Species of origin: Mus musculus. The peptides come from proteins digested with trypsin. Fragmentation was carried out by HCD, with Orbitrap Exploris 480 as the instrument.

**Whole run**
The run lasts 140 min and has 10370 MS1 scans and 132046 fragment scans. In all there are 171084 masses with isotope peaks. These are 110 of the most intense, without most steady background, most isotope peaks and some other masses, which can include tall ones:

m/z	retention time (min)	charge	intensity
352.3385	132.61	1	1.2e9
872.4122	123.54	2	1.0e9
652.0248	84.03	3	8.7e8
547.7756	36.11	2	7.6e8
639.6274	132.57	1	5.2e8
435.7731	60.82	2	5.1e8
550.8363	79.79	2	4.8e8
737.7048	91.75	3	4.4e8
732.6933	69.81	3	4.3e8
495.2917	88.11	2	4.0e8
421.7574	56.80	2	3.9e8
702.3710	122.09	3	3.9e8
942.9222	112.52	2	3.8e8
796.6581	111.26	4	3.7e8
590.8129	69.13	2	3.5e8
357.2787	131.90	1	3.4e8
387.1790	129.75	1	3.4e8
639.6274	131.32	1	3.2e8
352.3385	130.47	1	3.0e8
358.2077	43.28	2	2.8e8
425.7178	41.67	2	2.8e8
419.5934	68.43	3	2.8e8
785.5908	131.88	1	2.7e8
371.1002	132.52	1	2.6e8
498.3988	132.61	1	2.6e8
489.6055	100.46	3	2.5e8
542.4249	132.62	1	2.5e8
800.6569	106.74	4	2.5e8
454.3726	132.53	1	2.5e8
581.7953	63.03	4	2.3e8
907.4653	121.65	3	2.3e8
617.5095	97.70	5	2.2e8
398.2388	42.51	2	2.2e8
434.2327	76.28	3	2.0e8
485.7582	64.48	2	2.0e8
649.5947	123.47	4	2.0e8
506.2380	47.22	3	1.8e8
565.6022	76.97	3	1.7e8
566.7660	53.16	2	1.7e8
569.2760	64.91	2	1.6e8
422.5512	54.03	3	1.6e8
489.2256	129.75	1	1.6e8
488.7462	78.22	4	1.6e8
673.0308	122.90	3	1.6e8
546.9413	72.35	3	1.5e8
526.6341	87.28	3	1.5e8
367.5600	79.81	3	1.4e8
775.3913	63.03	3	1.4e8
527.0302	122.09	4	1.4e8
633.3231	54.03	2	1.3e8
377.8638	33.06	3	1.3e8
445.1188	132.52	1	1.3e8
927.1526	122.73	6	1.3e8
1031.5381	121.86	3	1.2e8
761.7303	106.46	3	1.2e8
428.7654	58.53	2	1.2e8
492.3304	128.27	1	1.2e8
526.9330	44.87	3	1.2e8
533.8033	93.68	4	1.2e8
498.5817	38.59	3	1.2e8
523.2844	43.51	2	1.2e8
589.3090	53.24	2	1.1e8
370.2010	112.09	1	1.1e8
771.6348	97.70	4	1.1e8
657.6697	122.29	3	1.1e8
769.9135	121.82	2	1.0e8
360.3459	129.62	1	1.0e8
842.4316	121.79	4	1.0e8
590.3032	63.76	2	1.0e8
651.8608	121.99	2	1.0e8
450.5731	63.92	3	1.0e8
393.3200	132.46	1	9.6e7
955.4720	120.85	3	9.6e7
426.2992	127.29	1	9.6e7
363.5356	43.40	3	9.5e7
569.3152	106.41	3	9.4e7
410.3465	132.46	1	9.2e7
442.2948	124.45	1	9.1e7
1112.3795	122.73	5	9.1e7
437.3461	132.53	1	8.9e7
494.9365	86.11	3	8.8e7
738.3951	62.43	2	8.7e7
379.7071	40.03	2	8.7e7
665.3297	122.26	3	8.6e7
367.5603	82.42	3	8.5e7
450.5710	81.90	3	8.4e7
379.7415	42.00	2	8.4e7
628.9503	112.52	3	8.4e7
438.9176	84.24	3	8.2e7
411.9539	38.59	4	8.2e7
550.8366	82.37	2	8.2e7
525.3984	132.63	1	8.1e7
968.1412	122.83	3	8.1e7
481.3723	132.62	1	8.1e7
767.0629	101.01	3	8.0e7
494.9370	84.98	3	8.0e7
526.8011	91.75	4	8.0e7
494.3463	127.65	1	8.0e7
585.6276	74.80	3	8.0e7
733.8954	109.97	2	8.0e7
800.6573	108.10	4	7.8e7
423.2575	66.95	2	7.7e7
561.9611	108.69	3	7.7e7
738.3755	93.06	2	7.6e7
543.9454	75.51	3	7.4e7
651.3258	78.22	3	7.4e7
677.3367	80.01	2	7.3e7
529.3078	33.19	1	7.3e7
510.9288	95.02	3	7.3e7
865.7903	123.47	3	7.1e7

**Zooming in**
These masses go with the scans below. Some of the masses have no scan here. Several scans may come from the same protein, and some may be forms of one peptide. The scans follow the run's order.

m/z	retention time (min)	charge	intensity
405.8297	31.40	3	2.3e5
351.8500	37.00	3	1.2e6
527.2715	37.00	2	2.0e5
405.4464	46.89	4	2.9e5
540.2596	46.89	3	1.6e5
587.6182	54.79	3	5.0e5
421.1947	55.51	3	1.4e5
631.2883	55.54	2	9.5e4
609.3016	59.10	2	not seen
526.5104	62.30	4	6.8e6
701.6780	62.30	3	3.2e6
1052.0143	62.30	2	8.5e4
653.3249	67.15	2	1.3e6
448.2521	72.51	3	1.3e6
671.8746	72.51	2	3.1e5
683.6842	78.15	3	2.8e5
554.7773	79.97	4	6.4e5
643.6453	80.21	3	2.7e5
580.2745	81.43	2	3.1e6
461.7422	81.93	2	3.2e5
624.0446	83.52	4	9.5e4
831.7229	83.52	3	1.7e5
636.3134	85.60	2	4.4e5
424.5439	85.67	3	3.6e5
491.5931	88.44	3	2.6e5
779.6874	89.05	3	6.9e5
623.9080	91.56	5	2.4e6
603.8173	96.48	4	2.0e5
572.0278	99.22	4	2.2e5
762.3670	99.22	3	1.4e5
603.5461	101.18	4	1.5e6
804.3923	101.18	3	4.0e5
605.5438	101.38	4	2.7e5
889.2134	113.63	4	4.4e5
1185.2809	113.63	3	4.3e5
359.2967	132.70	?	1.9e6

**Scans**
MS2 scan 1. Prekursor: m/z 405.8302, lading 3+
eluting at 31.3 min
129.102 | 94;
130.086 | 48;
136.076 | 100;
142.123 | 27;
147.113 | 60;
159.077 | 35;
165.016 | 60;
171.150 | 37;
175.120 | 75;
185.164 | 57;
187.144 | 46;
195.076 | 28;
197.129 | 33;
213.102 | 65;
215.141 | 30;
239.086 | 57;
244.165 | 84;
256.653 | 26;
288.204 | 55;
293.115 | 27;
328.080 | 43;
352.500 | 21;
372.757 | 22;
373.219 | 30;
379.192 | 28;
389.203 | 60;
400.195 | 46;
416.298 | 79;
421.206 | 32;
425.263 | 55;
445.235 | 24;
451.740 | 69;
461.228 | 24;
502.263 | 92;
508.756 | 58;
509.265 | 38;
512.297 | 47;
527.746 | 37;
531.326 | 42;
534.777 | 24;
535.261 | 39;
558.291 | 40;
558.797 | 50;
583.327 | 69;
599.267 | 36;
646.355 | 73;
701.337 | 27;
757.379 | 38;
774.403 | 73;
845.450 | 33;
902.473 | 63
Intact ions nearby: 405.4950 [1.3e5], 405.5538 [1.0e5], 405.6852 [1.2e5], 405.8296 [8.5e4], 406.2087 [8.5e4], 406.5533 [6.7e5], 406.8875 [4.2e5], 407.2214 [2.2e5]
Labelled peaks: none made
Best match: no peptide assigned

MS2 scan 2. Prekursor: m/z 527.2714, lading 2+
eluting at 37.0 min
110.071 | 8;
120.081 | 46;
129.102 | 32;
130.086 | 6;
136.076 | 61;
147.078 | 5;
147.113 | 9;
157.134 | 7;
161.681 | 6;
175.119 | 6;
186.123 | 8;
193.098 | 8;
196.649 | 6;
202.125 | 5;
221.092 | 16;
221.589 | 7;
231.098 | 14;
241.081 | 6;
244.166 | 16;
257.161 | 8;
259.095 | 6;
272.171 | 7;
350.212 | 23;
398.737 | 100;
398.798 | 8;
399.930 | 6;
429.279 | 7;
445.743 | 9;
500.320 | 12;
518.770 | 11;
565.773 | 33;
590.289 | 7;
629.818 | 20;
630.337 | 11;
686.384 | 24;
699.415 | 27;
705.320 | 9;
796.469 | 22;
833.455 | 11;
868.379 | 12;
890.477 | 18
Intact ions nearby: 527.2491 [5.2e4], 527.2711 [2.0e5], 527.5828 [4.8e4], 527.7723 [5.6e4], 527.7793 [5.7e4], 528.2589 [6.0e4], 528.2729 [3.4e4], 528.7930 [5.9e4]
Labelled peaks: 120.081 = Imm-F | 129.102 = y1-18 | 130.086 = y1-17 | 136.076 = Imm-Y | 147.113 = y1 | 193.098 = a2 | 221.092 = b2 | 244.166 = y2 | 257.161 = internal AGK | 429.279 = y4 | 445.743 = y9^2 | 500.320 = y5 | 686.384 = y7 | 833.455 = y8 | 890.477 = y9
Best match: YGFGEAGKPK
Estimated probability: 99%

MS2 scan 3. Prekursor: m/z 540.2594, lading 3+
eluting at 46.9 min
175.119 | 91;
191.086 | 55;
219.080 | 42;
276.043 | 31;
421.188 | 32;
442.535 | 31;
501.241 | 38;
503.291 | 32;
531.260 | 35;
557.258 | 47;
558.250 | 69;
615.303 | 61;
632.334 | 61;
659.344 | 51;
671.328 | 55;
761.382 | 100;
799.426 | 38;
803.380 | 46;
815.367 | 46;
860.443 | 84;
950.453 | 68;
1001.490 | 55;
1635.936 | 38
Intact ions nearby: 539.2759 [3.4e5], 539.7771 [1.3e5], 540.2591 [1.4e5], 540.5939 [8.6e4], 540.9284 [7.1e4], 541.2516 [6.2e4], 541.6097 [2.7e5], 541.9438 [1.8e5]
Labelled peaks: 175.119 = y1 | 421.188 = y3 | 501.241 = y8^2 | 531.260 = b9^2 | 557.258 = y9-17^2 | 558.250 = y4 | 615.303 = y10^2 | 671.328 = y5 | 799.426 = y6 | 1001.490 = y8
Best match: FNQVESDKLHMDR
Estimated probability: 99%

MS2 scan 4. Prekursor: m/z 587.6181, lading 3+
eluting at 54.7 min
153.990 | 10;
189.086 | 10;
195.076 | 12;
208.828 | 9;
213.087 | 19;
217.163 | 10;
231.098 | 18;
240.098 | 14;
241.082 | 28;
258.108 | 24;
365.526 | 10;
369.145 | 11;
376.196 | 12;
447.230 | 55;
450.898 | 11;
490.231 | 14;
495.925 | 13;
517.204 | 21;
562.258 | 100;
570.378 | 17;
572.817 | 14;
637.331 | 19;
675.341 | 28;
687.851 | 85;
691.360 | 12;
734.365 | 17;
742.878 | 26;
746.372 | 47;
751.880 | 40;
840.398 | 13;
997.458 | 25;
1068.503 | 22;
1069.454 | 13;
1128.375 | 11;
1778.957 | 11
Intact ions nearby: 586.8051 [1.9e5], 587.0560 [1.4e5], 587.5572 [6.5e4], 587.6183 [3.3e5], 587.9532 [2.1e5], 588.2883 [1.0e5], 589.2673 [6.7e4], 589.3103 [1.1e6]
Labelled peaks: 231.098 = a2 | 240.098 = internal EQ-18 | 241.082 = b2-18 | 258.108 = internal EQ | 369.145 = b3-18 | 376.196 = y3 | 447.230 = y4 | 562.258 = y5 | 637.331 = y11^2 | 675.341 = y6 | 687.851 = y12^2 | 742.878 = y13-18^2 | 746.372 = y7 | 751.880 = y13^2 | 997.458 = b8-18 | 1068.503 = b9-18
Best match: EEQTERLEALDANSR
Estimated probability: 99%

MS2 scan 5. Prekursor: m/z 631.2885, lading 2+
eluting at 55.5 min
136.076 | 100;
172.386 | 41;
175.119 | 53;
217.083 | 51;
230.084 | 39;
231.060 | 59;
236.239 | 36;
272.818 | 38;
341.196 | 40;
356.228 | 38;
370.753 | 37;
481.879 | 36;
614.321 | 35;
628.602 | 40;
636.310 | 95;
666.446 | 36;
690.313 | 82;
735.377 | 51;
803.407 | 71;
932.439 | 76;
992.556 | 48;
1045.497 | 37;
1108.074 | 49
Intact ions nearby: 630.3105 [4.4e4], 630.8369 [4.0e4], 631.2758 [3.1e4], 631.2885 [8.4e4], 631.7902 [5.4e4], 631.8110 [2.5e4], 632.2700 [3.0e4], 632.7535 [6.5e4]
Labelled peaks: 231.060 = b2 | 341.196 = y3 | 690.313 = y6 | 803.407 = y7 | 932.439 = y8
Best match: DDVELSDFHGK
Estimated probability: 99%

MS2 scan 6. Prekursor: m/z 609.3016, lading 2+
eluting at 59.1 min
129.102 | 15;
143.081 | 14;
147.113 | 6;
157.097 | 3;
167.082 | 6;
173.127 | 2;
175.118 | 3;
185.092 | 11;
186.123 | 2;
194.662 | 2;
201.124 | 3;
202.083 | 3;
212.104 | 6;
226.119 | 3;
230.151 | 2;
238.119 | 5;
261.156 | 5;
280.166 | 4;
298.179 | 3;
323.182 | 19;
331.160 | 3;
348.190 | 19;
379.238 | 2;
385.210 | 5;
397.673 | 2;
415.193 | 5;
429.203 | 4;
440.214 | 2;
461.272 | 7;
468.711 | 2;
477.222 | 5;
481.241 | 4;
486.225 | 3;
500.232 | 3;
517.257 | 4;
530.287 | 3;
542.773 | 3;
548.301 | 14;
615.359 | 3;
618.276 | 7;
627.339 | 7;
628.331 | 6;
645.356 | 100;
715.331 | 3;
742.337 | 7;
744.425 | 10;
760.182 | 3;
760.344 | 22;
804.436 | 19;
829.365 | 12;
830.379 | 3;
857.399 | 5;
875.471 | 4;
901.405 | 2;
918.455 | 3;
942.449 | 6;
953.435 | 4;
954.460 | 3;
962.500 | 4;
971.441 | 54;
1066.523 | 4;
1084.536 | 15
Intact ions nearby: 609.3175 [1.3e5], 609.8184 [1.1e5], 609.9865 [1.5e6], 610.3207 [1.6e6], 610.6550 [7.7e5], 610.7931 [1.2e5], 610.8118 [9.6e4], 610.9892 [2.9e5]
Labelled peaks: none made
Best match: not identified
A peptide near this m/z would explain some peaks: AASGTKEDPNLVPSISNK [z=3] - 143.081 = b2 | 147.113 = y1 | 261.156 = y2 | 348.190 = y3 | 461.272 = y4 | 548.301 = y5 | 645.356 = y6 | 744.425 = y7 | 760.344 = b8 | 857.399 = b9 | 971.441 = b10

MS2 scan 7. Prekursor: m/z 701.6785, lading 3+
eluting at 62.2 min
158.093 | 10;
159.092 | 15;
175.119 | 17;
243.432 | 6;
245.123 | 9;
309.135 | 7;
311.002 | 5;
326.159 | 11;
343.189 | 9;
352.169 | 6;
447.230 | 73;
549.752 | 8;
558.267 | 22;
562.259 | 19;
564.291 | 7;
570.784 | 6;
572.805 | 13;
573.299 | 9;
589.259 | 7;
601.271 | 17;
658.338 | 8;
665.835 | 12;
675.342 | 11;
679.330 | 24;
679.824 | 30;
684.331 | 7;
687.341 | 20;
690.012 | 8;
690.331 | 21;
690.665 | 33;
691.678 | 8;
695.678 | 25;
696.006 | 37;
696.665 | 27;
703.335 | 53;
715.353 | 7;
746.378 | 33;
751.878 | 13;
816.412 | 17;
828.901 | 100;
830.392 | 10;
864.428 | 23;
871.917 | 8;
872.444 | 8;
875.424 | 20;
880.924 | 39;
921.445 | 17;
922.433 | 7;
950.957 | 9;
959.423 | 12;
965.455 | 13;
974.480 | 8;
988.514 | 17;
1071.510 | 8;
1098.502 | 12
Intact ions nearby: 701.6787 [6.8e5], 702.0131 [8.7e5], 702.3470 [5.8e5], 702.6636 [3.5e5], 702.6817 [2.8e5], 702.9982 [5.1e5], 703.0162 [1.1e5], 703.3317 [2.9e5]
Against scan 4, this peptide measures about 342.18 Da heavier. The peaks in common include scan 4's y4, y5, y6, y7 and y13^2.
Labelled peaks: 158.093 = y1-17 | 159.092 = Imm-W | 175.119 = y1 | 245.123 = y2-17 | 326.159 = b2-17 | 343.189 = b2 | 447.230 = y4 | 549.752 = b8-17^2 | 558.267 = b8^2 | 562.259 = y5 | 564.291 = y10-17^2 | 572.805 = y10^2 | 601.271 = b4 | 675.342 = y6 | 679.330 = b10^2 | 695.678 = prec-18^3 | 696.006 = prec-17^3 | 746.378 = y7 | 751.878 = y13^2 | 816.412 = y14^2 | 828.901 = b13^2 | 830.392 = b6 | 864.428 = b14^2 | 871.917 = y15-18^2 | 875.424 = y8 | 880.924 = y15^2 | 921.445 = b15^2 | 959.423 = b7 | 988.514 = y9 | 1098.502 = b8-17
Best match: WREEQTERLEALDANSR
Estimated probability: 99%

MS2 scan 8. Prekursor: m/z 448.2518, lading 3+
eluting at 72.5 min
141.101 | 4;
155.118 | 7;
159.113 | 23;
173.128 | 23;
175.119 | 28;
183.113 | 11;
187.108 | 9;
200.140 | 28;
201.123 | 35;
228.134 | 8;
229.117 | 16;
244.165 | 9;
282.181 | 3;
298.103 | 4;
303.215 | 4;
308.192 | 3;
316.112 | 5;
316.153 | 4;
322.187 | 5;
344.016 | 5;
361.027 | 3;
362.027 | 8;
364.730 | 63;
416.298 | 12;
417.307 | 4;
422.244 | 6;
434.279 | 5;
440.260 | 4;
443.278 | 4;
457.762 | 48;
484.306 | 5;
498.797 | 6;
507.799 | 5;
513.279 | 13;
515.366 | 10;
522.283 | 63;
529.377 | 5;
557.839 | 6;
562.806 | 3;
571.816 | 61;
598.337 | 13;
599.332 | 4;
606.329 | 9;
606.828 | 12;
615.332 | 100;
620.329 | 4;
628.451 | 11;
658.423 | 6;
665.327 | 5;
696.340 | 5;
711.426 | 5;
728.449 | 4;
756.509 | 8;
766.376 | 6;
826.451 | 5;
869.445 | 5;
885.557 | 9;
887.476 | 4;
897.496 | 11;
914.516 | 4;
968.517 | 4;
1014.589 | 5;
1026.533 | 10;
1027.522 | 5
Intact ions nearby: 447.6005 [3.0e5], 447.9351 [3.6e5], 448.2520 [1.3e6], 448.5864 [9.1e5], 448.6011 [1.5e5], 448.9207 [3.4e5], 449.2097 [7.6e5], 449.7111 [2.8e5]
Labelled peaks: 159.113 = internal SV-28 | 173.128 = a2 | 175.119 = y1 | 183.113 = b2-18 | 187.108 = internal SV | 200.140 = internal IN-28 | 201.123 = b2 | 228.134 = internal IN | 229.117 = internal VE | 282.181 = b3-18 | 298.103 = internal EAD-18 | 308.192 = y5^2 | 316.112 = internal EAD | 316.153 = internal SVE | 364.730 = y6^2 | 422.244 = y7^2 | 457.762 = y8^2 | 513.279 = y9-18^2 | 522.283 = y9^2 | 562.806 = y10-18^2 | 571.816 = y10^2 | 598.337 = y5-17 | 606.329 = y11-18^2 | 606.828 = y11-18^2 13C | 615.332 = y11^2 | 711.426 = y6-17 | 728.449 = y6 | 826.451 = y7-17 | 897.496 = y8-17 | 914.516 = y8 | 1026.533 = y9-17
Best match: LSVEADINGLRR
Estimated probability: 99%

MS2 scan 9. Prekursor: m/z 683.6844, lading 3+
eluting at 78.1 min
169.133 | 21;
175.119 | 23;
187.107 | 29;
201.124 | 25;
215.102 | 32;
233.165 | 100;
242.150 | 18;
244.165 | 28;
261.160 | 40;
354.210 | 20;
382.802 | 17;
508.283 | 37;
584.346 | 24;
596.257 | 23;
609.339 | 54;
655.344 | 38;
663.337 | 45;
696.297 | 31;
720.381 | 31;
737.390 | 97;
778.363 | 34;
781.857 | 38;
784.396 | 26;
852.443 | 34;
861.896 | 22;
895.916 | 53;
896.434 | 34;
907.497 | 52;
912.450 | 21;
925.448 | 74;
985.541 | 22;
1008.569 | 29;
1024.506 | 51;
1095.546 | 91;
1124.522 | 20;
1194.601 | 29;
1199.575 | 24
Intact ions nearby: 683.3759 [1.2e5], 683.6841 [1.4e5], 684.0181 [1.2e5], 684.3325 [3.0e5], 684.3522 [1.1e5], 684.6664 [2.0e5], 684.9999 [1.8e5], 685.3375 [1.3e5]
Labelled peaks: 175.119 = y1 | 508.283 = y4 | 609.339 = y5 | 655.344 = b5 | 720.381 = y6-17 | 737.390 = y6 | 784.396 = b6 | 907.497 = y8 | 912.450 = b7 | 1124.522 = b9-18 | 1199.575 = b10
Best match: LYHQLEQETGIQTGYLR
Estimated probability: 99%

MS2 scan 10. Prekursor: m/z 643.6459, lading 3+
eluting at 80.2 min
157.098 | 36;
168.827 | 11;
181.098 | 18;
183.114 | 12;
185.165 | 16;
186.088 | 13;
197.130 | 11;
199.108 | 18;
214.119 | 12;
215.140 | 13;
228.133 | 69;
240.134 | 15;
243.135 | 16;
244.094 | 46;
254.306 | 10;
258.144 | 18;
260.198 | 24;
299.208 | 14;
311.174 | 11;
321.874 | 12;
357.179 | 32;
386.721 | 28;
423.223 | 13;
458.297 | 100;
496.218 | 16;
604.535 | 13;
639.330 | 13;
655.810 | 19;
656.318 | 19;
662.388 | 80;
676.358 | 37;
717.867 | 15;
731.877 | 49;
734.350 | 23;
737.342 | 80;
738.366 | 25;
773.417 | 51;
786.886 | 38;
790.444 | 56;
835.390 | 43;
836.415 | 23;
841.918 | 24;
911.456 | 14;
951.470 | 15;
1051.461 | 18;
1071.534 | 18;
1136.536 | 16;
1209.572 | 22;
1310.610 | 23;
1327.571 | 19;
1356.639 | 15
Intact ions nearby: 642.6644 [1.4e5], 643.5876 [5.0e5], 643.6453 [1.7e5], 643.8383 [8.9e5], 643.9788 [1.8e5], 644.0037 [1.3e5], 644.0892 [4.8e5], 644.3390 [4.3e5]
Labelled peaks: 244.094 = b3 | 258.144 = y2-18 | 357.179 = b4 | 423.223 = y3 | 655.810 = y11^2 | 656.318 = y11^2 13C | 737.342 = y12^2 | 786.886 = y13^2 | 835.390 = b8 | 1209.572 = y10 | 1310.610 = y11
Best match: GGELVYTDTEARDVFEK
Estimated probability: 90%
Another precursor seems to contribute: VGAVNADKHQSLGGQYGVQGFPTIK [z=4] - 157.098 = b2 | 228.133 = b3 | 260.198 = y2 | 458.297 = y4 | 662.388 = y6 | 790.444 = y7

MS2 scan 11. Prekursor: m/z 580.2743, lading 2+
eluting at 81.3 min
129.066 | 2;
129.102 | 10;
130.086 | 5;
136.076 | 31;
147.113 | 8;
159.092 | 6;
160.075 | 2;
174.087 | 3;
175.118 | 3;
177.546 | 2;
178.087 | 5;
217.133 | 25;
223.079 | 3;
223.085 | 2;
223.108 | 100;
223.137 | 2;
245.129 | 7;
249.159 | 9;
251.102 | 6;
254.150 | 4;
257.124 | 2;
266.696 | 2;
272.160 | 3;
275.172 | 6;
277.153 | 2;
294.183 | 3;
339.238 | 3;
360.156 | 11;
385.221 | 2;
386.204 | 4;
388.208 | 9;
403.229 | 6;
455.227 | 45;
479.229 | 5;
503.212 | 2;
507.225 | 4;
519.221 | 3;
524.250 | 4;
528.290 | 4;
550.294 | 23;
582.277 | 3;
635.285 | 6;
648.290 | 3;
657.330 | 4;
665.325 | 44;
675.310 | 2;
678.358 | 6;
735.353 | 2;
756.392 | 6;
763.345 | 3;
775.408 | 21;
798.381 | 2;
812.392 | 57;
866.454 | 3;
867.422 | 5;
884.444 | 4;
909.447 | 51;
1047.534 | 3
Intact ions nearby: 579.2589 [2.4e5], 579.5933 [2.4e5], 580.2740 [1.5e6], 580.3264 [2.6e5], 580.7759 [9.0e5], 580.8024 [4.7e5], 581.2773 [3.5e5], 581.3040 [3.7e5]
Labelled peaks: 129.066 = internal GA | 129.102 = y1-18 | 130.086 = y1-17 | 136.076 = Imm-Y | 147.113 = y1 | 217.133 = internal PF-28 | 223.108 = a2 | 245.129 = internal PF | 251.102 = b2 | 257.124 = internal QGA | 275.172 = y3 | 360.156 = internal PFD | 385.221 = y4-18 | 386.204 = y4-17 | 403.229 = y4 | 455.227 = y8^2 | 507.225 = internal PFDF | 550.294 = y5 | 635.285 = internal PFDFQ | 665.325 = y6 | 812.392 = y7 | 909.447 = y8
Best match: SYPFDFQGAK
Estimated probability: 99%

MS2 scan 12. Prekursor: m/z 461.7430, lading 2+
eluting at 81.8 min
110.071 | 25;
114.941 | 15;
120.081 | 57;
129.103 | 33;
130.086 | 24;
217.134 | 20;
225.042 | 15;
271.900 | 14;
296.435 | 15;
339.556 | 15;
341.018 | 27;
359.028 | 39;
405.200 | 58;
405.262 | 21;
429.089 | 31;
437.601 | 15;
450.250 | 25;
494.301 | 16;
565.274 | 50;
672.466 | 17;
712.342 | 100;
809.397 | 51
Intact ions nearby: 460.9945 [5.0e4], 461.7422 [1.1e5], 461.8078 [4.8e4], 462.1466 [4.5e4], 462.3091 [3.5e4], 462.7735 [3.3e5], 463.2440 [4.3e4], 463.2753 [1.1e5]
Labelled peaks: 120.081 = Imm-F | 405.200 = y6^2 | 450.250 = y3 | 565.274 = y4 | 712.342 = y5 | 809.397 = y6
Best match: LPFDQFR
Estimated probability: 98%

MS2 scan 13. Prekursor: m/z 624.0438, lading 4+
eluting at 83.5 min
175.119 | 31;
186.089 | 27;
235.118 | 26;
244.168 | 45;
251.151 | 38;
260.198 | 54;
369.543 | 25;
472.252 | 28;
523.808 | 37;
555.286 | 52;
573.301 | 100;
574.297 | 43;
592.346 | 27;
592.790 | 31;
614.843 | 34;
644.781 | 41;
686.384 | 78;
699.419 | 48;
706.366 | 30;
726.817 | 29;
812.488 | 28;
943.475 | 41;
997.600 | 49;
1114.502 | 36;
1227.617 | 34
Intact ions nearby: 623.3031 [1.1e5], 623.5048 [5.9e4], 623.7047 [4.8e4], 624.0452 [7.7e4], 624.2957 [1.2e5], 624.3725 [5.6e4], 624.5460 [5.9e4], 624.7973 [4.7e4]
Labelled peaks: 260.198 = y2 | 472.252 = b4 | 555.286 = b5-18 | 573.301 = b5 | 644.781 = y11^2 | 686.384 = b6 | 943.475 = b8 | 1114.502 = y9
Best match: RVSETLQEVYSSDWDGHEDLK
Estimated probability: 90%

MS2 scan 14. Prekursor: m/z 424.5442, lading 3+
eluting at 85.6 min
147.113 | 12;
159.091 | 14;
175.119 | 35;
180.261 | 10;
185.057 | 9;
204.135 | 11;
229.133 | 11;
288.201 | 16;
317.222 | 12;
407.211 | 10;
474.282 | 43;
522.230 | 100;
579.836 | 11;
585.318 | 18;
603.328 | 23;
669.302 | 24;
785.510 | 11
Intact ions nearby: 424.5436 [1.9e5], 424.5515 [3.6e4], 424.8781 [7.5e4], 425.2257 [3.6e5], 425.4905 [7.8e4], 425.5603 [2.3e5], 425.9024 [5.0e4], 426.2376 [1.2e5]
Labelled peaks: 159.091 = Imm-W | 175.119 = y1 | 229.133 = y3-17^2 | 288.201 = y2 | 407.211 = b3 | 474.282 = y3 | 522.230 = b4 | 585.318 = y4-18 | 603.328 = y4 | 669.302 = b5
Best match: RYSDFEWLR
Estimated probability: 99%

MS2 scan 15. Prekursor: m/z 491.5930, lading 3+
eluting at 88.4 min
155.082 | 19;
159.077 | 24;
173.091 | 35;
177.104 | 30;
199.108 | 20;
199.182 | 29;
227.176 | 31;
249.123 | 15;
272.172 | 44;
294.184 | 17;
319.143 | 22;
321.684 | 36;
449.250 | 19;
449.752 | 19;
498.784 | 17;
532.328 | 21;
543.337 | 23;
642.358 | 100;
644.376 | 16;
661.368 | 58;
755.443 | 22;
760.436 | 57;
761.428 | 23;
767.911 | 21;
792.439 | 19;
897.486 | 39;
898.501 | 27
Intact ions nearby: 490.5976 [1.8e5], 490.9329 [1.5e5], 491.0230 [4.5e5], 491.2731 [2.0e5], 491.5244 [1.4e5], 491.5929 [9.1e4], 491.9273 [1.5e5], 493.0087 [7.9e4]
Labelled peaks: 159.077 = b2 | 272.172 = y2 | 319.143 = internal NGF | 449.250 = y7^2 | 449.752 = y7^2 13C | 498.784 = y8^2 | 532.328 = y4 | 661.368 = y5 | 760.436 = y6 | 897.486 = y7
Best match: GTNGFVHVEFIPR
Estimated probability: 99%

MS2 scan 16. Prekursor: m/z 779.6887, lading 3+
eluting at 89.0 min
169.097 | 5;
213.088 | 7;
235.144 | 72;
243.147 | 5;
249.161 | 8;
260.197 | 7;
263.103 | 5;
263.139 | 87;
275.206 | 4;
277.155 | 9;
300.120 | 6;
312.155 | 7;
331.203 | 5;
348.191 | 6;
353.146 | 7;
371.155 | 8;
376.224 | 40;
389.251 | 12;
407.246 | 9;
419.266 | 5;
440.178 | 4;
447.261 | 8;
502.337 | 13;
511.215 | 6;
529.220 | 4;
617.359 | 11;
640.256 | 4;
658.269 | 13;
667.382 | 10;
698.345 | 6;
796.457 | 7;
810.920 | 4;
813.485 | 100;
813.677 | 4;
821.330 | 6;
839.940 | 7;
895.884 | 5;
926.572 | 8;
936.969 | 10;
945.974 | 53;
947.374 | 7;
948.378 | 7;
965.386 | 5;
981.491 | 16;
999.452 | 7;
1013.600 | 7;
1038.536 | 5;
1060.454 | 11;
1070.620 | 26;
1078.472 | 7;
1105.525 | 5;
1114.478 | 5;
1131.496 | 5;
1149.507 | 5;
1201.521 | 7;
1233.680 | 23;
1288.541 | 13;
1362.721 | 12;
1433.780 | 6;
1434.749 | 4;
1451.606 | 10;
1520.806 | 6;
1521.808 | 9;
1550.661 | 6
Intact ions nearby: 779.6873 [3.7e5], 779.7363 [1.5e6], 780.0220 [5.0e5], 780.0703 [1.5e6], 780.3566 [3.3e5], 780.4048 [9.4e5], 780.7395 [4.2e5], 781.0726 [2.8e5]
Labelled peaks: 169.097 = b2-18 | 260.197 = y2 | 698.345 = y6 | 895.884 = y15-17^2 | 999.452 = y8 | 1114.478 = y9 | 1201.521 = y10 | 1288.541 = y11 | 1451.606 = y12 | 1550.661 = y13
Best match: VSETLQEVYSSDWDGHEDLK
Estimated probability: 90%
Another precursor seems to contribute: VYLAPDGTSAEYGSIPVDINKK [z=3] - 263.139 = b2 | 275.206 = y2 | 376.224 = b3 | 389.251 = y3 | 447.261 = b4 | 502.337 = y4 | 617.359 = y5 | 813.485 = y7 | 1013.600 = y9 | 1070.620 = y10 | 1233.680 = y11 | 1362.721 = y12

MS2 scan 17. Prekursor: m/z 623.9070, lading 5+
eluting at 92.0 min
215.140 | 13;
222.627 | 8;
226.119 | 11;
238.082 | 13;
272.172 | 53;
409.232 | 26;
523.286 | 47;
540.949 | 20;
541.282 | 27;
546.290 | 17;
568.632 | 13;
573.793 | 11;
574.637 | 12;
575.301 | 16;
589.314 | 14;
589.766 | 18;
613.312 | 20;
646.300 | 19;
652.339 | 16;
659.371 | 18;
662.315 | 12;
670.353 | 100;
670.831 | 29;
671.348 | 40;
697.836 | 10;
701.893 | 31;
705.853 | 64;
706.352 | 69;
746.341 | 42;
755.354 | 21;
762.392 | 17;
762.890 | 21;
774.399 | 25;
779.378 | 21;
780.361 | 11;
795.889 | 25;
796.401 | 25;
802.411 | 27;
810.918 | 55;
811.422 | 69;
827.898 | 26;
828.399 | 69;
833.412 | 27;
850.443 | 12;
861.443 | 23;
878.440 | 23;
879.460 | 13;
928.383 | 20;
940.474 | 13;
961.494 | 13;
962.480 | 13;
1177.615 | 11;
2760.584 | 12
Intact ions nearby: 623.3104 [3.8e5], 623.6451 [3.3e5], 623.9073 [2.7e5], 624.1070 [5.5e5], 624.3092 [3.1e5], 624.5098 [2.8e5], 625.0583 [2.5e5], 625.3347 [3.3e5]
Labelled peaks: none made
Best match: no confident match

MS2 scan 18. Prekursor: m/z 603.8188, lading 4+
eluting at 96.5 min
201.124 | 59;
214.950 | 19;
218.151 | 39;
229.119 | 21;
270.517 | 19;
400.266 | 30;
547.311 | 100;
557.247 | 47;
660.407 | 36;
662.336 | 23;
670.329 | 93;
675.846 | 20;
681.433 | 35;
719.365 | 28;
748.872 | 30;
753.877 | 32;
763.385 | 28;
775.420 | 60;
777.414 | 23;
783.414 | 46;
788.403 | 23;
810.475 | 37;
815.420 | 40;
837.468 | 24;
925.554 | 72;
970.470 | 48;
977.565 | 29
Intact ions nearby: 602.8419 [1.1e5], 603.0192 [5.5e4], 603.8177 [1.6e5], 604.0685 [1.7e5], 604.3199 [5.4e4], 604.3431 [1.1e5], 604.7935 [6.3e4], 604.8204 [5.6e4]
Labelled peaks: 201.124 = y2-17 | 218.151 = y2 | 229.119 = internal LD | 547.311 = y5 | 557.247 = b5 | 670.329 = b6 | 675.846 = b12^2 | 719.365 = b13^2 | 753.877 = b14-18^2 | 775.420 = y7 | 783.414 = b7 | 815.420 = y15^2
Best match: SGQHFLIPQRADSSLDLSELAK
Estimated probability: 90%

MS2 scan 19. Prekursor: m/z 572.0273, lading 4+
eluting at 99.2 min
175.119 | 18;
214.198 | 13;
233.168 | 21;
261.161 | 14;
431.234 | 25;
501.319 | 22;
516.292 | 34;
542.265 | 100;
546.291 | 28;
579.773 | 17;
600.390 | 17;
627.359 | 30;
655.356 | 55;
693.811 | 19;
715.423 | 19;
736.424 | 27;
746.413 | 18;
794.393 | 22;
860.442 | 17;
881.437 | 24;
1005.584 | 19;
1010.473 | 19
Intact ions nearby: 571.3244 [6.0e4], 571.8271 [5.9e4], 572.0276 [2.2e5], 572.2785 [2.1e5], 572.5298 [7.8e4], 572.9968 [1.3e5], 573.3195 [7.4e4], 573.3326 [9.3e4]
Labelled peaks: 542.265 = b5 | 627.359 = a6 | 655.356 = b6 | 693.811 = y12^2 | 794.393 = y7 | 881.437 = y8 | 1010.473 = y9
Best match: RGEAQLLMNDFESAKGDFEK
Estimated probability: 90%

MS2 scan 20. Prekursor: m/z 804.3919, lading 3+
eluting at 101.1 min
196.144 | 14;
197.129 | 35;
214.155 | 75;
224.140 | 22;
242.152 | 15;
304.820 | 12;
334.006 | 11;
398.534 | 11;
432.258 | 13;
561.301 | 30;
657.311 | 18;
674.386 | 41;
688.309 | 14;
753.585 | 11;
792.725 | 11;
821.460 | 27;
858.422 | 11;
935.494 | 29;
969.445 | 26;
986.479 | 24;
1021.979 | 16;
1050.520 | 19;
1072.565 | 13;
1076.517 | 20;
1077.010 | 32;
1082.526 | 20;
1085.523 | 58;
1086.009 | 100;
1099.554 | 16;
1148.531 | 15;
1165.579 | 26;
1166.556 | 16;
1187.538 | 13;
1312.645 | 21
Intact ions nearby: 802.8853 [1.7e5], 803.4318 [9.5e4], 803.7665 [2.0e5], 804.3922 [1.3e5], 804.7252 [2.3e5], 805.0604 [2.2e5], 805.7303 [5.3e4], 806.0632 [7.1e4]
Labelled peaks: 214.155 = a2 | 224.140 = b2-18 | 242.152 = b2 | 432.258 = y3 | 561.301 = y4 | 674.386 = y5 | 688.309 = internal PFRGDD | 821.460 = y6 | 935.494 = y7 | 969.445 = b9-17 | 986.479 = b9 | 1050.520 = y8 | 1076.517 = y18-18^2 | 1077.010 = y18-17^2 | 1082.526 = b10-17 | 1085.523 = y18^2 | 1099.554 = b10 | 1148.531 = y9-17
Best match: QLPFRGDDGIFDDNFIEERK
Estimated probability: 90%

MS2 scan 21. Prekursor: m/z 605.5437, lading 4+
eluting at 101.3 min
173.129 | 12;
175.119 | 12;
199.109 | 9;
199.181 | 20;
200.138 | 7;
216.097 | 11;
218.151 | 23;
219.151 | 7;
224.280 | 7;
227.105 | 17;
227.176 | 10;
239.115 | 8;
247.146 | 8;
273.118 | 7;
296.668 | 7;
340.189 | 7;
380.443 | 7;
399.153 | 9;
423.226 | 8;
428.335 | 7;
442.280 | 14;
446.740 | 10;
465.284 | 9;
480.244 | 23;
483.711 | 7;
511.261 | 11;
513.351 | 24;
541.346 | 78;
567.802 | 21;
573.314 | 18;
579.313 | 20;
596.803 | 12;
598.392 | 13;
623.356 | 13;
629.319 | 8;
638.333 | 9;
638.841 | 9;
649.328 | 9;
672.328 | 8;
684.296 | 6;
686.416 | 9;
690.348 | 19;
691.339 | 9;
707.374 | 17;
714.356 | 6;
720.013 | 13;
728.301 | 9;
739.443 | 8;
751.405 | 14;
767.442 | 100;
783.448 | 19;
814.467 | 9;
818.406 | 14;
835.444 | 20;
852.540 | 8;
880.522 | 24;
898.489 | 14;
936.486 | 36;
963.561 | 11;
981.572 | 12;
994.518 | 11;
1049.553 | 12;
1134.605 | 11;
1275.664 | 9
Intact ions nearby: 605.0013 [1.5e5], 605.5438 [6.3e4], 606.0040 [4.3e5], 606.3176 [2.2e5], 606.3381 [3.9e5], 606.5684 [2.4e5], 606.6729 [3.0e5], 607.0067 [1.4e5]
Labelled peaks: none made
Best match: not identified

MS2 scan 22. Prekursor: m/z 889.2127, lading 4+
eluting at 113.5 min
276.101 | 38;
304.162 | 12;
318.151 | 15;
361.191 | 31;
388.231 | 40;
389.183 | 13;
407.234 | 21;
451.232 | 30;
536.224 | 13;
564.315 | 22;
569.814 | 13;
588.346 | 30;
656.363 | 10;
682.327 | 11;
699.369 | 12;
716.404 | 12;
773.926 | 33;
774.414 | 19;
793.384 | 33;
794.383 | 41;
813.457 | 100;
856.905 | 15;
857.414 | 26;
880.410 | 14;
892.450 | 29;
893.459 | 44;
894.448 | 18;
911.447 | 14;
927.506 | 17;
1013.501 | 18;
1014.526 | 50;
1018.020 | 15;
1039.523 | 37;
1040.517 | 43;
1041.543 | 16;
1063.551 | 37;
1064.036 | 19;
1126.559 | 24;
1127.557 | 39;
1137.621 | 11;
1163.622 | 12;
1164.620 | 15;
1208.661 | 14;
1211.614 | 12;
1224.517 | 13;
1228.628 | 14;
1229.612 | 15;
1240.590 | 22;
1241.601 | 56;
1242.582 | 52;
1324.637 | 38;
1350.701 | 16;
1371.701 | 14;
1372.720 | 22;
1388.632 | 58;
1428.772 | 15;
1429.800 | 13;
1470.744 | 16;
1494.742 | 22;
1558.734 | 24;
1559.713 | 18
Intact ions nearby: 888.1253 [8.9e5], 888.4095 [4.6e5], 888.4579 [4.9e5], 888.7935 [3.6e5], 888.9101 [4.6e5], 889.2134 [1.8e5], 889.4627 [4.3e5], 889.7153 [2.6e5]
Labelled peaks: 388.231 = y4 | 389.183 = internal AYGP | 407.234 = y8^2 | 588.346 = y6 | 699.369 = y7-17 | 716.404 = y7 | 813.457 = y8 | 927.506 = y9 | 1014.526 = y10 | 1063.551 = y20^2 | 1137.621 = b10 | 1163.622 = b21^2 | 1208.661 = b11 | 1211.614 = y12-17 | 1228.628 = y12 | 1371.701 = b12 | 1428.772 = b13 | 1470.744 = y14
Best match: LITKPQNLNDAYGPPSNFLEIDVSNPQTVGVGR
Estimated probability: 90%

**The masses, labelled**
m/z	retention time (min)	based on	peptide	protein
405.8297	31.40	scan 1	unlabelled	-
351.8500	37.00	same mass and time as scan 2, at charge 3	YGFGEAGKPK	Fkbp5
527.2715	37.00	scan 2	YGFGEAGKPK	Fkbp5
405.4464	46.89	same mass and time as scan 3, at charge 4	FNQVESDKLHMDR	Galnt2
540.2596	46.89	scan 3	FNQVESDKLHMDR	Galnt2
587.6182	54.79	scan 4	EEQTERLEALDANSR	Clta
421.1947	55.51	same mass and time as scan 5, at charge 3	DDVELSDFHGK	Pdpr
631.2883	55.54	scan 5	DDVELSDFHGK	Pdpr
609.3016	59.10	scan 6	unlabelled	-
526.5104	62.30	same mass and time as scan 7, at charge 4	WREEQTERLEALDANSR	Clta
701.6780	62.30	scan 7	WREEQTERLEALDANSR	Clta
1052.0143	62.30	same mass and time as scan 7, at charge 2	WREEQTERLEALDANSR	Clta
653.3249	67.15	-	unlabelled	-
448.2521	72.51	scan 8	LSVEADINGLRR	KRT17 of Homo sapiens (or a close relative), a contaminant
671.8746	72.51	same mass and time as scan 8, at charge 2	LSVEADINGLRR	KRT17 of Homo sapiens (or a close relative), a contaminant
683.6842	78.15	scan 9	LYHQLEQETGIQTGYLR	Pdpr
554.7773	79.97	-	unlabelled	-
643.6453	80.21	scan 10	GGELVYTDTEARDVFEK	Plec
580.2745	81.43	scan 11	SYPFDFQGAK	Entpd1
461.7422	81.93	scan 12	LPFDQFR	Entpd1
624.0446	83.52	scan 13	RVSETLQEVYSSDWDGHEDLK	Bin2
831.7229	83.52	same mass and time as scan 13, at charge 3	RVSETLQEVYSSDWDGHEDLK	Bin2
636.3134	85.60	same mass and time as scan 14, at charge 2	RYSDFEWLR	Snx3
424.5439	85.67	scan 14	RYSDFEWLR	Snx3
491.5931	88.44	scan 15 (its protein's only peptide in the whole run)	GTNGFVHVEFIPR	Ly96 (rests on one peptide)
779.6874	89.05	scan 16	VSETLQEVYSSDWDGHEDLK	Bin2
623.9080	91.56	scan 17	unlabelled	-
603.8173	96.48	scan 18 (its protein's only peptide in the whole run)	SGQHFLIPQRADSSLDLSELAK	Git2 (rests on one peptide)
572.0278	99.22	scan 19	RGEAQLLMNDFESAKGDFEK	Fkbp5
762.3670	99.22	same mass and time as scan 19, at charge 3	RGEAQLLMNDFESAKGDFEK	Fkbp5
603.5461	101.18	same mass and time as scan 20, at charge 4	QLPFRGDDGIFDDNFIEERK	a variant or close relative of Snx3
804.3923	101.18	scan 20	QLPFRGDDGIFDDNFIEERK	a variant or close relative of Snx3
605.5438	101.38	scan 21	unlabelled	-
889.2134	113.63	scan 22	LITKPQNLNDAYGPPSNFLEIDVSNPQTVGVGR	Snx3
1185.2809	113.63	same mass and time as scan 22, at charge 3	LITKPQNLNDAYGPPSNFLEIDVSNPQTVGVGR	Snx3
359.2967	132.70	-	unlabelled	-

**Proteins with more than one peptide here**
- Scans 2 and 19: 2 peptides of Peptidyl-prolyl cis-trans isomerase FKBP5 (Fkbp5, Q64378). These scans cover residues 223-232 and 357-376 of its 456 residues.
- Scans 4 and 7: 2 peptides of Clathrin light chain A (Clta, O08585). These scans cover residues 112-128 of its 235 residues.
- Scans 5 and 9: 2 peptides of Pyruvate dehydrogenase phosphatase regulatory subunit, mitochondrial (Pdpr, Q7TSQ8). These scans cover residues 107-123 and 868-878 of its 878 residues.
- Scans 11 and 12: 2 peptides of Ectonucleoside triphosphate diphosphohydrolase 1 (Entpd1, P55772). These scans cover residues 158-167 and 308-314 of its 510 residues.
- Scans 13 and 16: 2 peptides of Bridging integrator 2 (Bin2, D3Z6Q9). These scans cover residues 80-100 of its 489 residues.
- Scans 14, 20 and 22: 3 peptides of Sorting nexin-3 (Snx3, O70492) or of its close relatives.